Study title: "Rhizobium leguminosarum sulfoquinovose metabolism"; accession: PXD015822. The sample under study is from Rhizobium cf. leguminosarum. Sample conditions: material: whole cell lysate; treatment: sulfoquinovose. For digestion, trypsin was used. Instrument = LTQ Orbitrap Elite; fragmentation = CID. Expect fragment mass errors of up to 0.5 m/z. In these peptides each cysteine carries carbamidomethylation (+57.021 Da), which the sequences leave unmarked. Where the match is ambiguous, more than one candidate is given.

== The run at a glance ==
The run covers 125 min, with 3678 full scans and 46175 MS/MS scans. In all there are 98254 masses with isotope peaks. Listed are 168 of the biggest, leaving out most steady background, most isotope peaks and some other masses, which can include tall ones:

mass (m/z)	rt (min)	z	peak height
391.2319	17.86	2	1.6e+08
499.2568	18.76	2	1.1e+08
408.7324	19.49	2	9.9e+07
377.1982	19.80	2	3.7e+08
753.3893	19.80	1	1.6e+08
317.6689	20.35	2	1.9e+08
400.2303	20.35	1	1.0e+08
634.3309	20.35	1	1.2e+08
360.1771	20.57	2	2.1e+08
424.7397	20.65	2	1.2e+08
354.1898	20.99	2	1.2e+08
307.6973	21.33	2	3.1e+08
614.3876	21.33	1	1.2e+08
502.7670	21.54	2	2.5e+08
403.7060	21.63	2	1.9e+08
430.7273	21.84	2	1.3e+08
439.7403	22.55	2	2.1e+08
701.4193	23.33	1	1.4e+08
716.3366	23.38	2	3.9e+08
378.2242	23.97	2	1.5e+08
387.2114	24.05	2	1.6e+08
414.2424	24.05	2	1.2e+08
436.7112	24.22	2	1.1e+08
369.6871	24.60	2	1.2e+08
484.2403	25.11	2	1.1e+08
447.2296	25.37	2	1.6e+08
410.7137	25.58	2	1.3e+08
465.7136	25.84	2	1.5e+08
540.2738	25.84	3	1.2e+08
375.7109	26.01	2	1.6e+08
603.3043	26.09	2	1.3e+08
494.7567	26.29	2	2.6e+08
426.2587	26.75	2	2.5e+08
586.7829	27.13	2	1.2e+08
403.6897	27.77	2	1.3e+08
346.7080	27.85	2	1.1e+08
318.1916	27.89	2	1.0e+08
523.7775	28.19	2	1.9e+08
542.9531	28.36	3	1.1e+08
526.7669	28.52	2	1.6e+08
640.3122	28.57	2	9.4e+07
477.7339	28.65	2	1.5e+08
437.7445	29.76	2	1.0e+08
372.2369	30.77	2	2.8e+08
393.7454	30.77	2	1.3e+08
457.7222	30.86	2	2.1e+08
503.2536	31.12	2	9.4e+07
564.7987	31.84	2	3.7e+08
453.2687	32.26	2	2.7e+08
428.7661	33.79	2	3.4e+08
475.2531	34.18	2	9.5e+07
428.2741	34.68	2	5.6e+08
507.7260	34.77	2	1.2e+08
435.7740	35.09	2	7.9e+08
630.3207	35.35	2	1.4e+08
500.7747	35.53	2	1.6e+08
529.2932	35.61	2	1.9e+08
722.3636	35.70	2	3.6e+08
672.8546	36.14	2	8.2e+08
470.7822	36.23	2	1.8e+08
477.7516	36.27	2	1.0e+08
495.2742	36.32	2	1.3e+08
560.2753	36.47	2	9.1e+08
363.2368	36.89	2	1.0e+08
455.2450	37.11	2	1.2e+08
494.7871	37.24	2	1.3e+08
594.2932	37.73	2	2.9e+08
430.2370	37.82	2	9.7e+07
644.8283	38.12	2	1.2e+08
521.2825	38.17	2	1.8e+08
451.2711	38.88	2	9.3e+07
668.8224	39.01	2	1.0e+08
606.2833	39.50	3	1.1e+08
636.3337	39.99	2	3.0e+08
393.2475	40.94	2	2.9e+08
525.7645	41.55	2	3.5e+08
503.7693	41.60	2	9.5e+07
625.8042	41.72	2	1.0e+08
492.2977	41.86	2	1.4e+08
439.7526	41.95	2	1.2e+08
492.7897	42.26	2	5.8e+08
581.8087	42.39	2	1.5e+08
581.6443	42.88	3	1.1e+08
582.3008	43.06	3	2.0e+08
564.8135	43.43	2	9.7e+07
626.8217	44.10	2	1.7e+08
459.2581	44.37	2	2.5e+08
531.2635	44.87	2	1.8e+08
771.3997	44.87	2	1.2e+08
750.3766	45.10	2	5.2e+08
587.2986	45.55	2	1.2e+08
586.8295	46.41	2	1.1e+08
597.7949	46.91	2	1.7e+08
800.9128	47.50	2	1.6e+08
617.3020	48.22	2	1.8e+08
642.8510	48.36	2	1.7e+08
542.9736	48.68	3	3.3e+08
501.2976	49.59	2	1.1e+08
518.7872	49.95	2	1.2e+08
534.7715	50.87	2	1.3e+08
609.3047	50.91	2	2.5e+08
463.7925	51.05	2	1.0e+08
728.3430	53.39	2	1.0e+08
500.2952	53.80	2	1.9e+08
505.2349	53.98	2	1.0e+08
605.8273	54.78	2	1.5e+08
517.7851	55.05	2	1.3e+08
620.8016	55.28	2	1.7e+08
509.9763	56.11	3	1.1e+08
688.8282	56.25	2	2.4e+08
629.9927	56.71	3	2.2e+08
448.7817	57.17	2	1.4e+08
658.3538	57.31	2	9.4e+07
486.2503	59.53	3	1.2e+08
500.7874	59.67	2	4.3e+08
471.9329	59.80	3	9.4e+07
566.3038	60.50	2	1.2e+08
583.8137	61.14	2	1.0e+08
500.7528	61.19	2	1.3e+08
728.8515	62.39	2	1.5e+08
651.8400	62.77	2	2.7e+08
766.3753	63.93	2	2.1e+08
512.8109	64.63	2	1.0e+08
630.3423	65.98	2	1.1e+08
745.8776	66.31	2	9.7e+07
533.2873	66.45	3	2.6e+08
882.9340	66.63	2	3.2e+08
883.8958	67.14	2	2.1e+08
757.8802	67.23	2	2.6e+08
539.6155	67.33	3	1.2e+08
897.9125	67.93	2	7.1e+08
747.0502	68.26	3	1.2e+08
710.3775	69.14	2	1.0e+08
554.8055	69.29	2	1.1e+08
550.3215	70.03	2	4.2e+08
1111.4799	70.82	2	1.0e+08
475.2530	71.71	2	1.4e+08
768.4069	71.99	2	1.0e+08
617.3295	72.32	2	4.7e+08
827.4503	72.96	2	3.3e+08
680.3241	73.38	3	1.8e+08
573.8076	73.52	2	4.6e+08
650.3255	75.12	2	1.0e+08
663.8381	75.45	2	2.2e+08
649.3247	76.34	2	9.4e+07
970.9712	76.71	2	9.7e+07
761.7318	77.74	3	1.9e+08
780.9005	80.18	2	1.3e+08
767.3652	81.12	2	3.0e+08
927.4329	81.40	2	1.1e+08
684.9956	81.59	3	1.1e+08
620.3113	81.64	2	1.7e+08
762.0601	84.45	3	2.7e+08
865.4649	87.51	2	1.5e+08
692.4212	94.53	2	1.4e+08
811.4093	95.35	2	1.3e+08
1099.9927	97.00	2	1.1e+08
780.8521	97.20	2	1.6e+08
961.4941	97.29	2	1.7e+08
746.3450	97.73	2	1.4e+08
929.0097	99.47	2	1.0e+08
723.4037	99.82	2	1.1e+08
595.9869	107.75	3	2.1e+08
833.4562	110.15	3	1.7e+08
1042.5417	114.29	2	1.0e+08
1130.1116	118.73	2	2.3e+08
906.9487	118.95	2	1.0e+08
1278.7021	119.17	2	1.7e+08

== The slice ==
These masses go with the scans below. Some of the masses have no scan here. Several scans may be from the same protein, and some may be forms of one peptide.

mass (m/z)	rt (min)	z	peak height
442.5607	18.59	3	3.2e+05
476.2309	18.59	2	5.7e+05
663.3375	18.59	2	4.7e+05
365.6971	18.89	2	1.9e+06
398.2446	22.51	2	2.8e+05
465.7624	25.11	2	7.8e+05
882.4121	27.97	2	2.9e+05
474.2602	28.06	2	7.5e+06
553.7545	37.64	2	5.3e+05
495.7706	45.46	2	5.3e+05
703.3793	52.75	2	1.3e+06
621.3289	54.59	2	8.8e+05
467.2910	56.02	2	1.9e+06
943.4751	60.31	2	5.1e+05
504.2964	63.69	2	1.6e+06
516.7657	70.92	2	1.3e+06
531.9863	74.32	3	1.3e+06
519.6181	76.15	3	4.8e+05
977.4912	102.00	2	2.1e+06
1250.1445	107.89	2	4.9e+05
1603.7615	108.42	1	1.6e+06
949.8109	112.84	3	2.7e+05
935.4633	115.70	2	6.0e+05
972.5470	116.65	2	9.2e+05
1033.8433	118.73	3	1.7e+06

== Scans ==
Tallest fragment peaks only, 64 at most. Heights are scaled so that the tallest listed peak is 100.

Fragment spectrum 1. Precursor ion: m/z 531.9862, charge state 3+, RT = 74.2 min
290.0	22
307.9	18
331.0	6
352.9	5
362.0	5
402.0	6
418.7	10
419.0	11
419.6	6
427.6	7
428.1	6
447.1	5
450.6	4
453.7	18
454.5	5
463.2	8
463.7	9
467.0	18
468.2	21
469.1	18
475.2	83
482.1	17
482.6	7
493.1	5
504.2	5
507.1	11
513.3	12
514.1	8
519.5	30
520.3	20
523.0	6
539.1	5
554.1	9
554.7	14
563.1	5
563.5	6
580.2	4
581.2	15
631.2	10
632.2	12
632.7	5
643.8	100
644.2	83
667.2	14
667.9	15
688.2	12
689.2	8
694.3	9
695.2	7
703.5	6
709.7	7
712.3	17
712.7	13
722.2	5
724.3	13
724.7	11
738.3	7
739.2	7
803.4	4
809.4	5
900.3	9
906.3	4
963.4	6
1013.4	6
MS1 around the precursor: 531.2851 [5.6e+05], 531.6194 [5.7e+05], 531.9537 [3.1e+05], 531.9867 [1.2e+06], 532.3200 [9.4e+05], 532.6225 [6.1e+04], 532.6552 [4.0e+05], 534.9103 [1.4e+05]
Call: GIHPLLGPDLLHALK - 0.99
Interpreted peaks:
* 290.0 = b3-H2O+
* 307.9 = b3+
* 331.0 = y3+
* 450.6 = b9++
* 453.7 = y8++
* 468.2 = y4+
* 475.2 = y13+++
* 482.1 = y9++
* 507.1 = b10++ or y14-H2O+++
* 554.7 = b11-H2O++
* 581.2 = y5+
* 631.2 = b6+
* 632.2 = b12++
* 643.8 = y12++
* 667.9 = b13++
* 688.2 = b7+
* 694.3 = y6+
* 712.3 = y13++
* 724.3 = b14++
* 809.4 = y7+
* 900.3 = b9+
* 906.3 = y8+
* 963.4 = y9+
* 1013.4 = b10+

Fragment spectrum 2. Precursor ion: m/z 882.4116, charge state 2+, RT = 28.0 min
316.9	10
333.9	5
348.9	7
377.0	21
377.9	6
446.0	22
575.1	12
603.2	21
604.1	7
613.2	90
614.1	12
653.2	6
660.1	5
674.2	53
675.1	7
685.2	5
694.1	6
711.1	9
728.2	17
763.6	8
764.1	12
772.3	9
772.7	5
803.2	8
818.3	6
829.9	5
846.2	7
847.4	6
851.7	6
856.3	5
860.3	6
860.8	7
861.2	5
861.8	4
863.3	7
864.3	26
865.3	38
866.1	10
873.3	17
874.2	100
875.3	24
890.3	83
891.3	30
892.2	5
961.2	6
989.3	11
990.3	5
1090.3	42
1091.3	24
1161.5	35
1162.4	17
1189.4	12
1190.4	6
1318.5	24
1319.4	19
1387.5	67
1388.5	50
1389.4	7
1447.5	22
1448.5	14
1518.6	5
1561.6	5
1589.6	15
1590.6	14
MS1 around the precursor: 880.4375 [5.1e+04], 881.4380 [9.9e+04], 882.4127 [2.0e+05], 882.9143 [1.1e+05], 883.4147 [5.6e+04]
Call: YGRPEATDAEVEEAAR - 0.99
Interpreted peaks:
* 316.9 = y3+
* 348.9 = a3+
* 377.0 = b3+
* 377.9 = b3+ iso1
* 446.0 = y4+
* 575.1 = y5+
* 603.2 = b5+
* 604.1 = b5+ iso1
* 674.2 = y6+ or b6+
* 685.2 = y13-H2O++
* 694.1 = y13++
* 772.3 = y14++
* 803.2 = y7+
* 856.3 = y8-H2O+
* 873.3 = parent-H2O++
* 874.2 = y8+
* 875.3 = y8+ iso1
* 890.3 = b8+
* 891.3 = b8+ iso1
* 961.2 = b9+
* 989.3 = y9+
* 990.3 = y9+ iso1
* 1090.3 = y10+ or b10+
* 1161.5 = y11+
* 1162.4 = y11+ iso1
* 1189.4 = b11+
* 1190.4 = b11+ iso1
* 1318.5 = b12+
* 1319.4 = b12+ iso1
* 1387.5 = y13+
* 1388.5 = y13+ iso1
* 1447.5 = b13+
* 1448.5 = b13+ iso1
* 1518.6 = b14+
* 1561.6 = a15+
* 1589.6 = b15+
* 1590.6 = b15+ iso1

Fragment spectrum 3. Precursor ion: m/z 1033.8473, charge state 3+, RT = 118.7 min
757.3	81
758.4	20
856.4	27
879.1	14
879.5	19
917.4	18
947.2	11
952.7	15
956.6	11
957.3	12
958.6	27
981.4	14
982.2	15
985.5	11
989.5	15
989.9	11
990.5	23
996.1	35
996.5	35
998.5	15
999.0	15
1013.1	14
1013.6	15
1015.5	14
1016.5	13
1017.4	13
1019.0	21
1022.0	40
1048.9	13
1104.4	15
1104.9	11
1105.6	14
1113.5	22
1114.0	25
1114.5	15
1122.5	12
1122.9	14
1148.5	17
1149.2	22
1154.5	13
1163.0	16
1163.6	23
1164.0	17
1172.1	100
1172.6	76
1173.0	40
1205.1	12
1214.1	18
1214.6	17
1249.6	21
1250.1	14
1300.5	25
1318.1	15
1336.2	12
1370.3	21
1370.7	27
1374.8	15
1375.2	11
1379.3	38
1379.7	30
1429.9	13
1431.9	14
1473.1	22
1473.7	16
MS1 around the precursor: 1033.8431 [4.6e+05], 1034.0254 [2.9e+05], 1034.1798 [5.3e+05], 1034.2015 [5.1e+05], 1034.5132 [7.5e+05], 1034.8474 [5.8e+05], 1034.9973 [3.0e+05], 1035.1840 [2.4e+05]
Call: ADGVSATAMAEAILTHMPLDTFVPEAVWR - 0.99
Interpreted peaks:
* 757.3 = y6+
* 758.4 = y6+ iso1
* 856.4 = y7+
* 956.6 = y16++
* 998.5 = b20++
* 1013.1 = y17++
* 1048.9 = y18++ or b21++
* 1104.4 = y9+
* 1122.9 = b22++
* 1172.1 = b23++
* 1214.1 = y21++
* 1249.6 = y22++
* 1370.3 = b27++ or y25-H2O++
* 1379.3 = y25++
* 1429.9 = y12+

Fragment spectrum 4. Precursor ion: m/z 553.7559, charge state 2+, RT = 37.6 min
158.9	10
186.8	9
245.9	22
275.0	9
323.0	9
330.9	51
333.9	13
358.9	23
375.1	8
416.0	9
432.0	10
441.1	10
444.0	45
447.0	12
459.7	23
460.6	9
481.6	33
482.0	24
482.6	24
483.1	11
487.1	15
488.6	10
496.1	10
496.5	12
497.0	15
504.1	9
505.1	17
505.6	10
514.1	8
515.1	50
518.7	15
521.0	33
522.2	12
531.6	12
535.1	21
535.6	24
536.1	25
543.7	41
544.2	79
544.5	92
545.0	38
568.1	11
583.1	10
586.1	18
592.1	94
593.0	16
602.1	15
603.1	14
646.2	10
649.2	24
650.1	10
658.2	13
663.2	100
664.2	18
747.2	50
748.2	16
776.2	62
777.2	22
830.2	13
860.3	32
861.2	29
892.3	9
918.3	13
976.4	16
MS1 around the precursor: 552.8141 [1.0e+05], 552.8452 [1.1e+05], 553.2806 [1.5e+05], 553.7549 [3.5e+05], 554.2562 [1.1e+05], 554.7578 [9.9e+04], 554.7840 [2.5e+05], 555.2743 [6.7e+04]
Call: SGWLAACDAR - 0.99
Interpreted peaks:
* 158.9 = imm(W)
* 245.9 = y2+
* 330.9 = b3+
* 416.0 = a4+
* 444.0 = b4+
* 481.6 = y8++
* 497.0 = b5-H2O+
* 515.1 = b5+
* 521.0 = y4+
* 522.2 = y4+ iso1
* 544.5 = parent-H2O++
* 568.1 = b6-H2O+
* 586.1 = b6+
* 592.1 = y5+
* 593.0 = y5+ iso1
* 663.2 = y6+
* 664.2 = y6+ iso1
* 776.2 = y7+
* 777.2 = y7+ iso1

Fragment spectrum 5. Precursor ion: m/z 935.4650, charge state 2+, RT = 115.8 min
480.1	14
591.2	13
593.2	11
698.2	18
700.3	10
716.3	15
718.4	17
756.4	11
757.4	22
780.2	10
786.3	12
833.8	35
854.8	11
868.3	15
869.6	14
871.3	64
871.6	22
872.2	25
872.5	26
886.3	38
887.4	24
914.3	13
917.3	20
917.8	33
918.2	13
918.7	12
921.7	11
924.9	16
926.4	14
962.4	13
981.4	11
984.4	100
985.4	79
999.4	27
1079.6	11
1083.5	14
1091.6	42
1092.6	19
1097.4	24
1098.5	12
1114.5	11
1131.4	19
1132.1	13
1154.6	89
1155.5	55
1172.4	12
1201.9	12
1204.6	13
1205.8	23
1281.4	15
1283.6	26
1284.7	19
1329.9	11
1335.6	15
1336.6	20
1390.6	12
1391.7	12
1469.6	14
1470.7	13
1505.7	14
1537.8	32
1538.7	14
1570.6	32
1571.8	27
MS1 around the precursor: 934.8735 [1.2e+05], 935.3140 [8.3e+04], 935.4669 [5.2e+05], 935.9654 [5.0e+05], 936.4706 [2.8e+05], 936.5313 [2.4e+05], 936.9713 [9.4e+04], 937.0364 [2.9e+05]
Call: LWTDAEGILDYLDFAK - 0.99
Interpreted peaks:
* 480.1 = y4+
* 593.2 = y5+
* 698.2 = b6-H2O+
* 716.3 = b6+
* 756.4 = y6+
* 868.3 = b8-H2O+
* 871.3 = y7+
* 886.3 = b8+
* 887.4 = b8+ iso1
* 926.4 = parent-H2O++
* 981.4 = b9-H2O+
* 984.4 = y8+
* 985.4 = y8+ iso1
* 999.4 = b9+
* 1097.4 = y9+
* 1098.5 = y9+ iso1
* 1114.5 = b10+
* 1154.6 = y10+
* 1155.5 = y10+ iso1
* 1283.6 = y11+
* 1284.7 = y11+ iso1
* 1336.6 = y12-H2O+
* 1390.6 = b12+
* 1391.7 = b12+ iso1
* 1469.6 = y13+
* 1470.7 = y13+ iso1
* 1505.7 = b13+
* 1570.6 = y14+
* 1571.8 = y14+ iso1

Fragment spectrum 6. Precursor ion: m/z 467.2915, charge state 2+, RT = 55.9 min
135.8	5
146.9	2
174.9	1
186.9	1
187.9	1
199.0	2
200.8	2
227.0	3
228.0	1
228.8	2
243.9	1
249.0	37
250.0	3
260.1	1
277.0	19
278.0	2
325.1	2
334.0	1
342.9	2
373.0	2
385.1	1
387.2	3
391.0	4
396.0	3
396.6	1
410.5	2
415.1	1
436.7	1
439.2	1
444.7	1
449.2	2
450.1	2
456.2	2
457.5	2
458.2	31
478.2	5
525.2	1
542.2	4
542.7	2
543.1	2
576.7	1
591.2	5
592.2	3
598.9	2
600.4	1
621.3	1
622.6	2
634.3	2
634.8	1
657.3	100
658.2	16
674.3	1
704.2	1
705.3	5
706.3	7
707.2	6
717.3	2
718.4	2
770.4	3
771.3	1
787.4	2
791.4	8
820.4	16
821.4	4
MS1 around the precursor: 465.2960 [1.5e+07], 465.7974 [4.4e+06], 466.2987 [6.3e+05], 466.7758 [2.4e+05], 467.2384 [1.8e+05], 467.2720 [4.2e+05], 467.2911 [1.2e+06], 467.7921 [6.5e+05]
Call: LYGNLILK - 0.99
Interpreted peaks:
* 135.8 = imm(Y)
* 146.9 = y1+
* 249.0 = a2+
* 277.0 = b2+
* 458.2 = parent-H2O++
* 657.3 = y6+
* 658.2 = y6+ iso1
* 770.4 = b7-NH3+
* 771.3 = b7-NH3+ iso1
* 787.4 = b7+
* 820.4 = y7+
* 821.4 = y7+ iso1

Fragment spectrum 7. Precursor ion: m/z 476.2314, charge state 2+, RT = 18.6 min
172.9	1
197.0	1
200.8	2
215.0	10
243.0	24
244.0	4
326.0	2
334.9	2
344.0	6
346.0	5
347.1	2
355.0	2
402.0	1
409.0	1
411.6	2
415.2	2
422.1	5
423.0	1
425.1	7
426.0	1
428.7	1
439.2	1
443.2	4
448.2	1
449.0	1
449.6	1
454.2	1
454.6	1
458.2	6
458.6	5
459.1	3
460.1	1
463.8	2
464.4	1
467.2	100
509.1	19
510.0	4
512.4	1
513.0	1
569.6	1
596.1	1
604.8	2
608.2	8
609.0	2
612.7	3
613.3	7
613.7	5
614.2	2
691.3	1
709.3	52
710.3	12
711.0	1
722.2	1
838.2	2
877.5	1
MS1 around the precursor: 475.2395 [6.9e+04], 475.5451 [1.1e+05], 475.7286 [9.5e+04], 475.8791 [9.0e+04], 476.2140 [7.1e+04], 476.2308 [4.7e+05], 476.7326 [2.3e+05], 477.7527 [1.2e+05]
Call: IETVSSCR - 0.99
Interpreted peaks:
* 215.0 = a2+
* 243.0 = b2+
* 344.0 = b3+
* 346.0 = y6-H2O++
* 415.2 = a4+
* 422.1 = y3+
* 423.0 = y3+ iso1
* 425.1 = b4-H2O+
* 426.0 = b4-H2O+ iso1
* 443.2 = b4+
* 467.2 = parent-H2O++
* 509.1 = y4+
* 510.0 = y4+ iso1
* 608.2 = y5+
* 609.0 = y5+ iso1
* 709.3 = y6+
* 710.3 = y6+ iso1

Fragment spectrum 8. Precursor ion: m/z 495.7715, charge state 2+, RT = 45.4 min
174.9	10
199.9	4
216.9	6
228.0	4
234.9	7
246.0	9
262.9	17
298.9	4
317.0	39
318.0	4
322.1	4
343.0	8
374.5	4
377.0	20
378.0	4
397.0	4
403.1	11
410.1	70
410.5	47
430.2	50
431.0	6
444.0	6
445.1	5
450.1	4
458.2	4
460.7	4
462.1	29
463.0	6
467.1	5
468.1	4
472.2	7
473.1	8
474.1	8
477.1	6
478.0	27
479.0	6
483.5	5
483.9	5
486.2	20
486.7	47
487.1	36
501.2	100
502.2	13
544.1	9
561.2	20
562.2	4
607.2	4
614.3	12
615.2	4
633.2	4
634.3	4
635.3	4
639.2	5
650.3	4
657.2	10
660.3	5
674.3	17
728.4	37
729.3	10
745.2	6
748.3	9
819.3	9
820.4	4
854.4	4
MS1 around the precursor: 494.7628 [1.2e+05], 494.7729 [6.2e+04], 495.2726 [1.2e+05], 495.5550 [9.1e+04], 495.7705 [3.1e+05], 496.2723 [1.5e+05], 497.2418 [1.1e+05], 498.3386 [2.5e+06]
Call: FDNLALAAR - 0.99
Interpreted peaks:
* 174.9 = y1+
* 228.0 = y2-H2O+
* 234.9 = a2+
* 246.0 = y2+
* 262.9 = b2+
* 317.0 = y3+
* 377.0 = b3+
* 378.0 = b3+ iso1
* 430.2 = y4+
* 431.0 = y4+ iso1
* 462.1 = a4+
* 473.1 = b4-NH3+
* 486.7 = parent-H2O++
* 501.2 = y5+
* 502.2 = y5+ iso1
* 544.1 = b5-NH3+
* 561.2 = b5+
* 562.2 = b5+ iso1
* 614.3 = y6+
* 615.2 = y6+ iso1
* 657.2 = b6-NH3+
* 674.3 = b6+
* 728.4 = y7+
* 729.3 = y7+ iso1
* 745.2 = b7+

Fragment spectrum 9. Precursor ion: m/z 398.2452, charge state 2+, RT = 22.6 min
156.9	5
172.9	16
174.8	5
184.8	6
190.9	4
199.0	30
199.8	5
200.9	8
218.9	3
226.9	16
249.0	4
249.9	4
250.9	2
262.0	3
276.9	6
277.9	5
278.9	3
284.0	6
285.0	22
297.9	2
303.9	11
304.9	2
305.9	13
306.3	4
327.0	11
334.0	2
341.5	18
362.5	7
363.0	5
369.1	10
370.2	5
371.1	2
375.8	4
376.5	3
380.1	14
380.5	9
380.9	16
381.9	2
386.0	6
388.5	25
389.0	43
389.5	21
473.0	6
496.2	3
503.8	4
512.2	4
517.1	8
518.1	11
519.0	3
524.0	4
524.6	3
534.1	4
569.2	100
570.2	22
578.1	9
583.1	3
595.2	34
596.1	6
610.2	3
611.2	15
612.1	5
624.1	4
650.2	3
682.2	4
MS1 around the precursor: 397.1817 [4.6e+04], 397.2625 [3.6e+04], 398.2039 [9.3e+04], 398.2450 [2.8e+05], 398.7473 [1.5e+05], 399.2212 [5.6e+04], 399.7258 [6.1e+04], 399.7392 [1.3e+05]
Call: not identified

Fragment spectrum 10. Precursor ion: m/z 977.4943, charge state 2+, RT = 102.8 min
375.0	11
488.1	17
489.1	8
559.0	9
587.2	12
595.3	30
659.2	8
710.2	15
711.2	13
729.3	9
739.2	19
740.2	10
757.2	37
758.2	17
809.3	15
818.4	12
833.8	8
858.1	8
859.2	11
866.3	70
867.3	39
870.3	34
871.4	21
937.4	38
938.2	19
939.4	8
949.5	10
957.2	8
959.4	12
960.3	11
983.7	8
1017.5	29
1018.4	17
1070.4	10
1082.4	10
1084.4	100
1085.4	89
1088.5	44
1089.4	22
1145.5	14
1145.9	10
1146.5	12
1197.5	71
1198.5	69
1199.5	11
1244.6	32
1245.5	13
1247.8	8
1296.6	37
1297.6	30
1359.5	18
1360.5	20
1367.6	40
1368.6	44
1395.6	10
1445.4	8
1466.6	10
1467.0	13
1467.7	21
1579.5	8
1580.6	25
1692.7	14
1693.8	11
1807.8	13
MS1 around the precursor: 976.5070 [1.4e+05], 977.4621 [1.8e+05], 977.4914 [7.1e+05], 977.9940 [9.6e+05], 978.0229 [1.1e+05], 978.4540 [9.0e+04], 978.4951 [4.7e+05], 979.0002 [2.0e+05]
Call: no reliable match

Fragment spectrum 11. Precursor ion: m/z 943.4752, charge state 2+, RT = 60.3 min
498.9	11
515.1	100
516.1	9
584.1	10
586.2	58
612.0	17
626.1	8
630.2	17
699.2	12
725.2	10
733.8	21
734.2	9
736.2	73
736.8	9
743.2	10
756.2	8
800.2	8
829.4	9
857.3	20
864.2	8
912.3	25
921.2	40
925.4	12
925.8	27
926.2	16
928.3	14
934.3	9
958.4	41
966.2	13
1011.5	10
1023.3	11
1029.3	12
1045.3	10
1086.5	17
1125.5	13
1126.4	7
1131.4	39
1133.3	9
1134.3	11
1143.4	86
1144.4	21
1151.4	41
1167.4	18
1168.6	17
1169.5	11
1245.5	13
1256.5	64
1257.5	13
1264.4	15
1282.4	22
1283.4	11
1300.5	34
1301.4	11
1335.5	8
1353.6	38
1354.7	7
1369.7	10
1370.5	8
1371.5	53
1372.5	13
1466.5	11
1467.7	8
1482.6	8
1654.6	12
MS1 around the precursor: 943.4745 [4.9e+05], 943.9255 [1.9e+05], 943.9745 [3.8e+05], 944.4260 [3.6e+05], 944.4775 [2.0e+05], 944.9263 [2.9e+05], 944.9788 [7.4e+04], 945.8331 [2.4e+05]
Call: EVGCAIIGQTGTLAPADGR - 0.99
Interpreted peaks:
* 515.1 = y5+
* 516.1 = y5+ iso1
* 586.2 = y6+
* 630.2 = b6+
* 699.2 = y7+
* 725.2 = b7-H2O+
* 743.2 = b7+
* 829.4 = y17++
* 857.3 = y9+
* 928.3 = b9+
* 934.3 = parent-H2O++
* 958.4 = y10+
* 1011.5 = b10-H2O+
* 1029.3 = b10+
* 1086.5 = y11+ or b11+
* 1125.5 = y12-H2O+
* 1143.4 = y12+
* 1144.4 = y12+ iso1
* 1256.5 = y13+
* 1257.5 = y13+ iso1
* 1300.5 = b13+
* 1301.4 = b13+ iso1
* 1353.6 = b14-H2O+
* 1369.7 = y14+
* 1370.5 = y14+ iso1
* 1371.5 = b14+
* 1372.5 = b14+ iso1
* 1654.6 = b17+

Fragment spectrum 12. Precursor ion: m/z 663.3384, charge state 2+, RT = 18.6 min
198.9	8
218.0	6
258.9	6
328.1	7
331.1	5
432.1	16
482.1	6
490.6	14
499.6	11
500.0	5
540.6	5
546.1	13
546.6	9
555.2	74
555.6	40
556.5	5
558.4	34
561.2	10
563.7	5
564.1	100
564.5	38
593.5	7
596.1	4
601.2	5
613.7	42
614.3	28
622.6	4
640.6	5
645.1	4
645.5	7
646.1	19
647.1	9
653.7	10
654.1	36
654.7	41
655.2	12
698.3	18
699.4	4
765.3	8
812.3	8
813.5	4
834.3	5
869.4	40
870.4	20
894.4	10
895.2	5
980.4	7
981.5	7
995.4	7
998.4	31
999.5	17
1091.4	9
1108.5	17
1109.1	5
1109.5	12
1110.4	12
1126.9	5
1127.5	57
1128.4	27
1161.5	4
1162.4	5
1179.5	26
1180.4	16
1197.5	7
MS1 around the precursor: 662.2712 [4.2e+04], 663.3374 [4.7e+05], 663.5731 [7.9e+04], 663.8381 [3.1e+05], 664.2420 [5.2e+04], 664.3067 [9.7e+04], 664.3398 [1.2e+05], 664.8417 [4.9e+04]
Call: VVEEGNHETLAK - 0.99
Interpreted peaks:
* 218.0 = y2+
* 328.1 = b3+
* 331.1 = y3+
* 432.1 = y4+
* 499.6 = y9++
* 561.2 = y5+
* 564.1 = y10++
* 613.7 = y11++
* 654.7 = parent-H2O++
* 698.3 = y6+
* 699.4 = y6+ iso1
* 765.3 = b7+
* 812.3 = y7+
* 813.5 = y7+ iso1
* 869.4 = y8+
* 870.4 = y8+ iso1
* 894.4 = b8+
* 895.2 = b8+ iso1
* 980.4 = y9-H2O+
* 981.5 = y9-NH3+
* 995.4 = b9+
* 998.4 = y9+
* 999.5 = y9+ iso1
* 1091.4 = b10-NH3+
* 1108.5 = b10+
* 1110.4 = y10-NH3+
* 1127.5 = y10+
* 1128.4 = y10+ iso1
* 1161.5 = b11-H2O+
* 1179.5 = b11+
* 1180.4 = b11+ iso1

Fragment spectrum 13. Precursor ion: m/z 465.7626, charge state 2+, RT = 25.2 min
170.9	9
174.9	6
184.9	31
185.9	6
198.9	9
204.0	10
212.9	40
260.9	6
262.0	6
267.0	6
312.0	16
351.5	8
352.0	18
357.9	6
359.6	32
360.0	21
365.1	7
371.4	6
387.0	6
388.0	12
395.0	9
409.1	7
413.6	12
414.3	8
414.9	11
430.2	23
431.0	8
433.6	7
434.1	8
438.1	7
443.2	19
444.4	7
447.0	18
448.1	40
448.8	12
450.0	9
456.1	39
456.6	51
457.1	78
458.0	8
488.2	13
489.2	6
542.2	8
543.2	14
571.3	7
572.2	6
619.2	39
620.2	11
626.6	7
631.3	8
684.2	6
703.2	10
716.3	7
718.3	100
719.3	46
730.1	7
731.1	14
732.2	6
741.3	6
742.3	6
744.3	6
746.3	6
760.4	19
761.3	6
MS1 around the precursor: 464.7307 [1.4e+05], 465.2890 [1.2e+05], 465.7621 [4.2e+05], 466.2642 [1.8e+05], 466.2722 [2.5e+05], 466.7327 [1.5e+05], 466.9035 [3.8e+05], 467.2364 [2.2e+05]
Call: IVVMQQGR - 0.99
Interpreted peaks:
* 174.9 = y1+
* 184.9 = a2+
* 312.0 = b3+
* 359.6 = y6++
* 409.1 = y7++
* 443.2 = b4+
* 457.1 = parent-H2O++
* 488.2 = y4+
* 489.2 = y4+ iso1
* 543.2 = a5+
* 571.3 = b5+
* 619.2 = y5+
* 620.2 = y5+ iso1
* 718.3 = y6+
* 719.3 = y6+ iso1

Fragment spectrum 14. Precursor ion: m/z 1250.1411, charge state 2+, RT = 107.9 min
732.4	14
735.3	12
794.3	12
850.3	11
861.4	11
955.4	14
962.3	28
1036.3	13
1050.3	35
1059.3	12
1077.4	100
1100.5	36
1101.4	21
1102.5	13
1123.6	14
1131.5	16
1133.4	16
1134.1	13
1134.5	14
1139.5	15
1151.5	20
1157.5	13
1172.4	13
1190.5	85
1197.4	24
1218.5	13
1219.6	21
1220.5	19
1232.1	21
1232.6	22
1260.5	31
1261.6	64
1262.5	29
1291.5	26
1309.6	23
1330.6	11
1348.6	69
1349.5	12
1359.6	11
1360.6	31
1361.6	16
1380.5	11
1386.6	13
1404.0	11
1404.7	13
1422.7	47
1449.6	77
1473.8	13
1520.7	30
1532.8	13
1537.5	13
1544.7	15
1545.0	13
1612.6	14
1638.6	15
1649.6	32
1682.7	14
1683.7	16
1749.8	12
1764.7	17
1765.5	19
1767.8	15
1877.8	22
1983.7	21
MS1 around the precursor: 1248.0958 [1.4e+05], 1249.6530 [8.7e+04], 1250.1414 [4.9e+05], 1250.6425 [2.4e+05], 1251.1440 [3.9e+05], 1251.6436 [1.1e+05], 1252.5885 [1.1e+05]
Call: NAPILLLDEATSALDTESEAAVQK - 0.99
Interpreted peaks:
* 732.4 = y7+
* 735.3 = b7+
* 850.3 = b8+
* 861.4 = y8+
* 962.3 = y9+ or b9-NH3+
* 1050.3 = b10+
* 1077.4 = y10+
* 1123.6 = a11+
* 1151.5 = b11+
* 1157.5 = y22++
* 1172.4 = y11-H2O+
* 1190.5 = y11+
* 1261.6 = y12+
* 1262.5 = y12+ iso1
* 1291.5 = b13-H2O+
* 1309.6 = b13+
* 1330.6 = y13-H2O+
* 1348.6 = y13+
* 1349.5 = y13+ iso1
* 1404.7 = b14-H2O+
* 1422.7 = b14+
* 1449.6 = y14+
* 1520.7 = y15+
* 1638.6 = b16+
* 1649.6 = y16+
* 1749.8 = b17-H2O+
* 1764.7 = y17+
* 1767.8 = b17+
* 1877.8 = y18+
* 1983.7 = b19+

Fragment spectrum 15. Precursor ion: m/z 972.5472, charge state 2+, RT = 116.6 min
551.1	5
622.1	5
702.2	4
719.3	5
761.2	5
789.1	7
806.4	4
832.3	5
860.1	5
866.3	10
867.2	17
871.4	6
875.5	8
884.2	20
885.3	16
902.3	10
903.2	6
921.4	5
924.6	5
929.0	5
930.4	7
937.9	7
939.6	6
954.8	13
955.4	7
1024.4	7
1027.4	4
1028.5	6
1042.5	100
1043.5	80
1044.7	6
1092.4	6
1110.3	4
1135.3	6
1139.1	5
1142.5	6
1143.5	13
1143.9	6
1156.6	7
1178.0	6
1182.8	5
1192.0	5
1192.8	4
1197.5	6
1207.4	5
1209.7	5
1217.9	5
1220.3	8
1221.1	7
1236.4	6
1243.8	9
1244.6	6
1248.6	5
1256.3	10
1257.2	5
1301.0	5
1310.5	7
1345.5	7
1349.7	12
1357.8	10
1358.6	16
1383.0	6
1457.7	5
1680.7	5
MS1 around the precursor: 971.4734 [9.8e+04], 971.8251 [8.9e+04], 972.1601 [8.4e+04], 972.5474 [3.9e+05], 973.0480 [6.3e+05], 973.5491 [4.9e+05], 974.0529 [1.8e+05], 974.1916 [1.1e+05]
Call: DVTATVDSIPLITASILSK - 0.90
Interpreted peaks:
* 719.3 = y7+
* 761.2 = a8+
* 789.1 = b8+
* 832.3 = y8+
* 884.2 = b9-H2O+
* 902.3 = b9+
* 903.2 = b9+ iso1
* 1042.5 = y10+
* 1043.5 = y10+ iso1
* 1357.8 = y13+

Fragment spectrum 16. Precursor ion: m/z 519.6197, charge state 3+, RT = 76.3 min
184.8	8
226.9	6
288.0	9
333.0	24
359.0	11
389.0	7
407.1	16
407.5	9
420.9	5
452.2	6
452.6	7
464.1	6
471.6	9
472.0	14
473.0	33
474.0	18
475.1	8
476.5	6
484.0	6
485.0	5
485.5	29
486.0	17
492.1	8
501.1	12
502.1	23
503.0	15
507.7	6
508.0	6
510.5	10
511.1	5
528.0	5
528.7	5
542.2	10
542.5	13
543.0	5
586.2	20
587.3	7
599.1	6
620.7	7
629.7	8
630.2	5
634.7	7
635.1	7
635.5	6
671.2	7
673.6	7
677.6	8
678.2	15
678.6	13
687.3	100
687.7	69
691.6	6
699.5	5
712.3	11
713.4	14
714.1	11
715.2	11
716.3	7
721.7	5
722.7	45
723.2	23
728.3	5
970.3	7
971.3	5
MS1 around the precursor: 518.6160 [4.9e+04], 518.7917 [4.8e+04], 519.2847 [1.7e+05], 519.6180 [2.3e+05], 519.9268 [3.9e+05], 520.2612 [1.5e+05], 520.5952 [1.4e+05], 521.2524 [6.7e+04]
Call: not identified

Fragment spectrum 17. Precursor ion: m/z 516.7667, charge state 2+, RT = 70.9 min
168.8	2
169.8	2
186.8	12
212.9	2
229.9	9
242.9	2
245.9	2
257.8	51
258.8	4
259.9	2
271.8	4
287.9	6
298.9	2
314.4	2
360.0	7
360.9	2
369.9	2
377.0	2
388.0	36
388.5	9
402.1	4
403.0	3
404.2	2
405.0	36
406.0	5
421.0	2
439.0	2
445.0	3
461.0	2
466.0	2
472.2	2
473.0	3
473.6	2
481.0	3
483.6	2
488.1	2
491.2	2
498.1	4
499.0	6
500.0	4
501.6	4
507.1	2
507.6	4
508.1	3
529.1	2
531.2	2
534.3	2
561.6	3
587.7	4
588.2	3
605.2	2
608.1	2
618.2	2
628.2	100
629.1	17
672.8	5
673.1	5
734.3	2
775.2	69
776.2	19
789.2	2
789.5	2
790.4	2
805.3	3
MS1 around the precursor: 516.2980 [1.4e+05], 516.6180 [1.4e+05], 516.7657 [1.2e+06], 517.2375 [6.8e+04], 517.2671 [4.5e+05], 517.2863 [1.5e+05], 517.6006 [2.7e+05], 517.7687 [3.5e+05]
Call: AWFPDIAGR - 0.65
Interpreted peaks:
* 229.9 = a2+
* 257.8 = b2+
* 377.0 = a3+
* 388.0 = y7++
* 405.0 = b3+
* 406.0 = b3+ iso1
* 531.2 = y5+
* 628.2 = y6+
* 629.1 = y6+ iso1
* 775.2 = y7+
* 776.2 = y7+ iso1

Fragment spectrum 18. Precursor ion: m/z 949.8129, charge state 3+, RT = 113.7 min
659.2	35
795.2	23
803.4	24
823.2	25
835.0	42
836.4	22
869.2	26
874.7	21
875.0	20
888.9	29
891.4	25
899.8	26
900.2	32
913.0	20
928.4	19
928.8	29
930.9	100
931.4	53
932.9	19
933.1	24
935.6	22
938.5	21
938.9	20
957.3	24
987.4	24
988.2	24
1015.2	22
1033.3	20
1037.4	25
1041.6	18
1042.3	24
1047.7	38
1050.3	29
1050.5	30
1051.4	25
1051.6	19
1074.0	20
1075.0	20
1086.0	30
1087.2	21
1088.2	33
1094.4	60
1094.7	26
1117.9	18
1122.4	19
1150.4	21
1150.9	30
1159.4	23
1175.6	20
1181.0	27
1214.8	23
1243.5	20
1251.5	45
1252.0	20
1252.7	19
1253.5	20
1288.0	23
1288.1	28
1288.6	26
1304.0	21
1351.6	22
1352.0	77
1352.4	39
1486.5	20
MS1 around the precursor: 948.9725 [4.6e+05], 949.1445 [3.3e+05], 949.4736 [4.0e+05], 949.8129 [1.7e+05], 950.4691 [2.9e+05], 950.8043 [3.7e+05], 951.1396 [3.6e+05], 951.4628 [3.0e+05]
Call: none found

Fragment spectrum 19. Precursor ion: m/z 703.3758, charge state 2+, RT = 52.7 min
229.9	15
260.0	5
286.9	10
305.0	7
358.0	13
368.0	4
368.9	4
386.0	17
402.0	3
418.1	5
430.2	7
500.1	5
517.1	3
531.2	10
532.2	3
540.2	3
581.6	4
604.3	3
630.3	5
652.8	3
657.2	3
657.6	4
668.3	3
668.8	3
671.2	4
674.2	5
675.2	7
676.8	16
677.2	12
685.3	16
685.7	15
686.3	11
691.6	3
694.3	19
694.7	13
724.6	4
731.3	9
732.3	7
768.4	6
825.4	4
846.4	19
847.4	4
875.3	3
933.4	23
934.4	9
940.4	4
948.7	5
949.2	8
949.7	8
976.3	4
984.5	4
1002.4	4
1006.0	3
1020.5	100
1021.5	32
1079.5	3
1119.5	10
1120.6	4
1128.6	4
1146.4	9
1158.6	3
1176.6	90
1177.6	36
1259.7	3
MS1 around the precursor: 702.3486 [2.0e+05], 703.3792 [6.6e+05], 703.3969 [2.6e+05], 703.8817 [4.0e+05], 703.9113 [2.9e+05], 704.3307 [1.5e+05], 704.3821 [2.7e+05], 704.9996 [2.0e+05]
Call: TQGVSSDTVTGILK - 0.90
Interpreted peaks:
* 229.9 = b2+
* 260.0 = y2+
* 286.9 = b3+
* 358.0 = a4+
* 368.0 = b4-H2O+
* 386.0 = b4+
* 430.2 = y4+
* 531.2 = y5+
* 630.3 = y6+
* 652.8 = y13++
* 657.2 = b7-H2O+
* 675.2 = b7+
* 694.3 = parent-H2O++
* 731.3 = y7+
* 846.4 = y8+
* 875.3 = b9+
* 933.4 = y9+
* 934.4 = y9+ iso1
* 976.3 = b10+
* 1002.4 = y10-H2O+
* 1020.5 = y10+
* 1021.5 = y10+ iso1
* 1119.5 = y11+
* 1120.6 = y11+ iso1
* 1128.6 = b12-H2O+
* 1146.4 = b12+
* 1158.6 = y12-H2O+
* 1176.6 = y12+
* 1177.6 = y12+ iso1
* 1259.7 = b13+

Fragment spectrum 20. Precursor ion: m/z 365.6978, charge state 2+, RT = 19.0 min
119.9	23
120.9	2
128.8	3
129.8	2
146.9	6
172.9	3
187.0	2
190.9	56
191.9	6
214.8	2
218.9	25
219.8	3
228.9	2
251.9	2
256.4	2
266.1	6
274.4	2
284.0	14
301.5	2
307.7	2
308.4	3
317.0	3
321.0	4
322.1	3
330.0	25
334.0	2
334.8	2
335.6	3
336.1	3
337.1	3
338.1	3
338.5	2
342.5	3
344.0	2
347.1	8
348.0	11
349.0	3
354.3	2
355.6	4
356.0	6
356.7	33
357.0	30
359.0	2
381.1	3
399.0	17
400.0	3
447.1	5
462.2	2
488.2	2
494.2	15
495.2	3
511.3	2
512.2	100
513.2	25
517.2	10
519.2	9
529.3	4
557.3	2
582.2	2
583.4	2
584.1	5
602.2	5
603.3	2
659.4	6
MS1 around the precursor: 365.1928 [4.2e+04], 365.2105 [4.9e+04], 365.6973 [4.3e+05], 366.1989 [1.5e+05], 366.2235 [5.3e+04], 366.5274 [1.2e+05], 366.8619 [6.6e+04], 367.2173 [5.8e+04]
Call: not identified

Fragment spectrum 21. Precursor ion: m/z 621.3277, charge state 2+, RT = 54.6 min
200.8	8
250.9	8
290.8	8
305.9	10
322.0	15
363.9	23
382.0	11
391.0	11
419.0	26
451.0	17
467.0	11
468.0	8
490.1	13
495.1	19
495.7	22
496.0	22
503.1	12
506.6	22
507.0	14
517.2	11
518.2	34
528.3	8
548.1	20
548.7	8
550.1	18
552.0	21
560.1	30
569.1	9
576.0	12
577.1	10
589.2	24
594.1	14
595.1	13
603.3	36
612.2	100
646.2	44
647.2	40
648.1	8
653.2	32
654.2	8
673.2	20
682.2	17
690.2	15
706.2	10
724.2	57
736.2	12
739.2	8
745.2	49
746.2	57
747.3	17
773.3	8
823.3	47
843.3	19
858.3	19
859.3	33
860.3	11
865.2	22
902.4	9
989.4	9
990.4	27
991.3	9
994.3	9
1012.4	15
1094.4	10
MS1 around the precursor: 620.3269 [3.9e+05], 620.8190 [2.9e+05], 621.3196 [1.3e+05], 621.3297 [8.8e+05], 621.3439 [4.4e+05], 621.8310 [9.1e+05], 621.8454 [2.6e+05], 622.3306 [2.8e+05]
Call: AAYIVATTEFR - 0.99
Interpreted peaks:
* 305.9 = b3+
* 322.0 = y2+
* 391.0 = a4+
* 419.0 = b4+
* 451.0 = y3+
* 518.2 = b5+
* 550.1 = y9++
* 552.0 = y4+
* 589.2 = b6+
* 612.2 = parent-H2O++
* 653.2 = y5+
* 654.2 = y5+ iso1
* 690.2 = b7+
* 706.2 = y6-H2O+
* 724.2 = y6+
* 773.3 = b8-H2O+
* 823.3 = y7+
* 902.4 = b9-H2O+

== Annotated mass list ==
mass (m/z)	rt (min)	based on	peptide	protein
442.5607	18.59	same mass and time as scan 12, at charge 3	VVEEGNHETLAK	ABC transporter ATP-binding protein (A0A179BTF4)
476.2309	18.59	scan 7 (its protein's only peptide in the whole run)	IETVSSCR	Histidine kinase (A0A179BF20) (rests on one peptide)
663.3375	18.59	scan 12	VVEEGNHETLAK	ABC transporter ATP-binding protein (A0A179BTF4)
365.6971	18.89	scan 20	unknown	-
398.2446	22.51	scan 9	unknown	-
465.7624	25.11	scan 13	IVVMQQGR	ABC transporter ATP-binding protein (A0A179BTF4)
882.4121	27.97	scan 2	YGRPEATDAEVEEAAR	ABC transporter ATP-binding protein (A0A179BTF4)
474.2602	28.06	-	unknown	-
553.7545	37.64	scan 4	SGWLAACDAR	deoA
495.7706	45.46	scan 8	FDNLALAAR	Phosphonate monoester hydrolase (A0A154IR00)
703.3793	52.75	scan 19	TQGVSSDTVTGILK	ABC transporter ATP-binding protein (A0A179BTF4)
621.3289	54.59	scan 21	AAYIVATTEFR	Ribose ABC transporter (A0A7Y2RBN6)
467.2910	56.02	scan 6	LYGNLILK	Ribose ABC transporter (A0A7Y2RBN6)
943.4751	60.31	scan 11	EVGCAIIGQTGTLAPADGR	deoA
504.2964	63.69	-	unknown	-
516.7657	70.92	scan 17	AWFPDIAGR (uncertain)	SpoVR family protein (A0A154I7T8), if the peptide is right
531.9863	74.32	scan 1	GIHPLLGPDLLHALK	Ribose ABC transporter (A0A7Y2RBN6)
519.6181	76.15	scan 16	unknown	-
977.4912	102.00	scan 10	unknown	-
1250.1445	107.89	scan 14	NAPILLLDEATSALDTESEAAVQK	ABC transporter ATP-binding protein (A0A179BTF4)
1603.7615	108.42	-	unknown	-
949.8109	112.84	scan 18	unknown	-
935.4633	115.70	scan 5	LWTDAEGILDYLDFAK	SpoVR family protein (A0A154I7T8)
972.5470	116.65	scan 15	DVTATVDSIPLITASILSK	deoA
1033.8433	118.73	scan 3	ADGVSATAMAEAILTHMPLDTFVPEAVWR	Ribose ABC transporter (A0A7Y2RBN6)

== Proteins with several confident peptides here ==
- Scans 1, 3, 6 and 21: 4 peptides of Ribose ABC transporter (HLI17_32310, A0A7Y2RBN6, Rhizobium laguerreae). These scans cover residues 4-18, 45-73 and 118-136 of its 148 residues.
- Scans 2, 12, 13, 14 and 19: 5 peptides of ABC transporter ATP-binding protein (A4U53_21220, A0A179BTF4, Rhizobium leguminosarum). These scans cover residues 8-21, 447-462, 505-528 and 555-574 of its 595 residues.
- Scans 4, 11 and 15: 3 peptides of Thymidine phosphorylase (deoA, A0A7Y2W4K0, Rhizobium laguerreae). These scans cover residues 145-163, 169-187 and 345-354 of its 435 residues.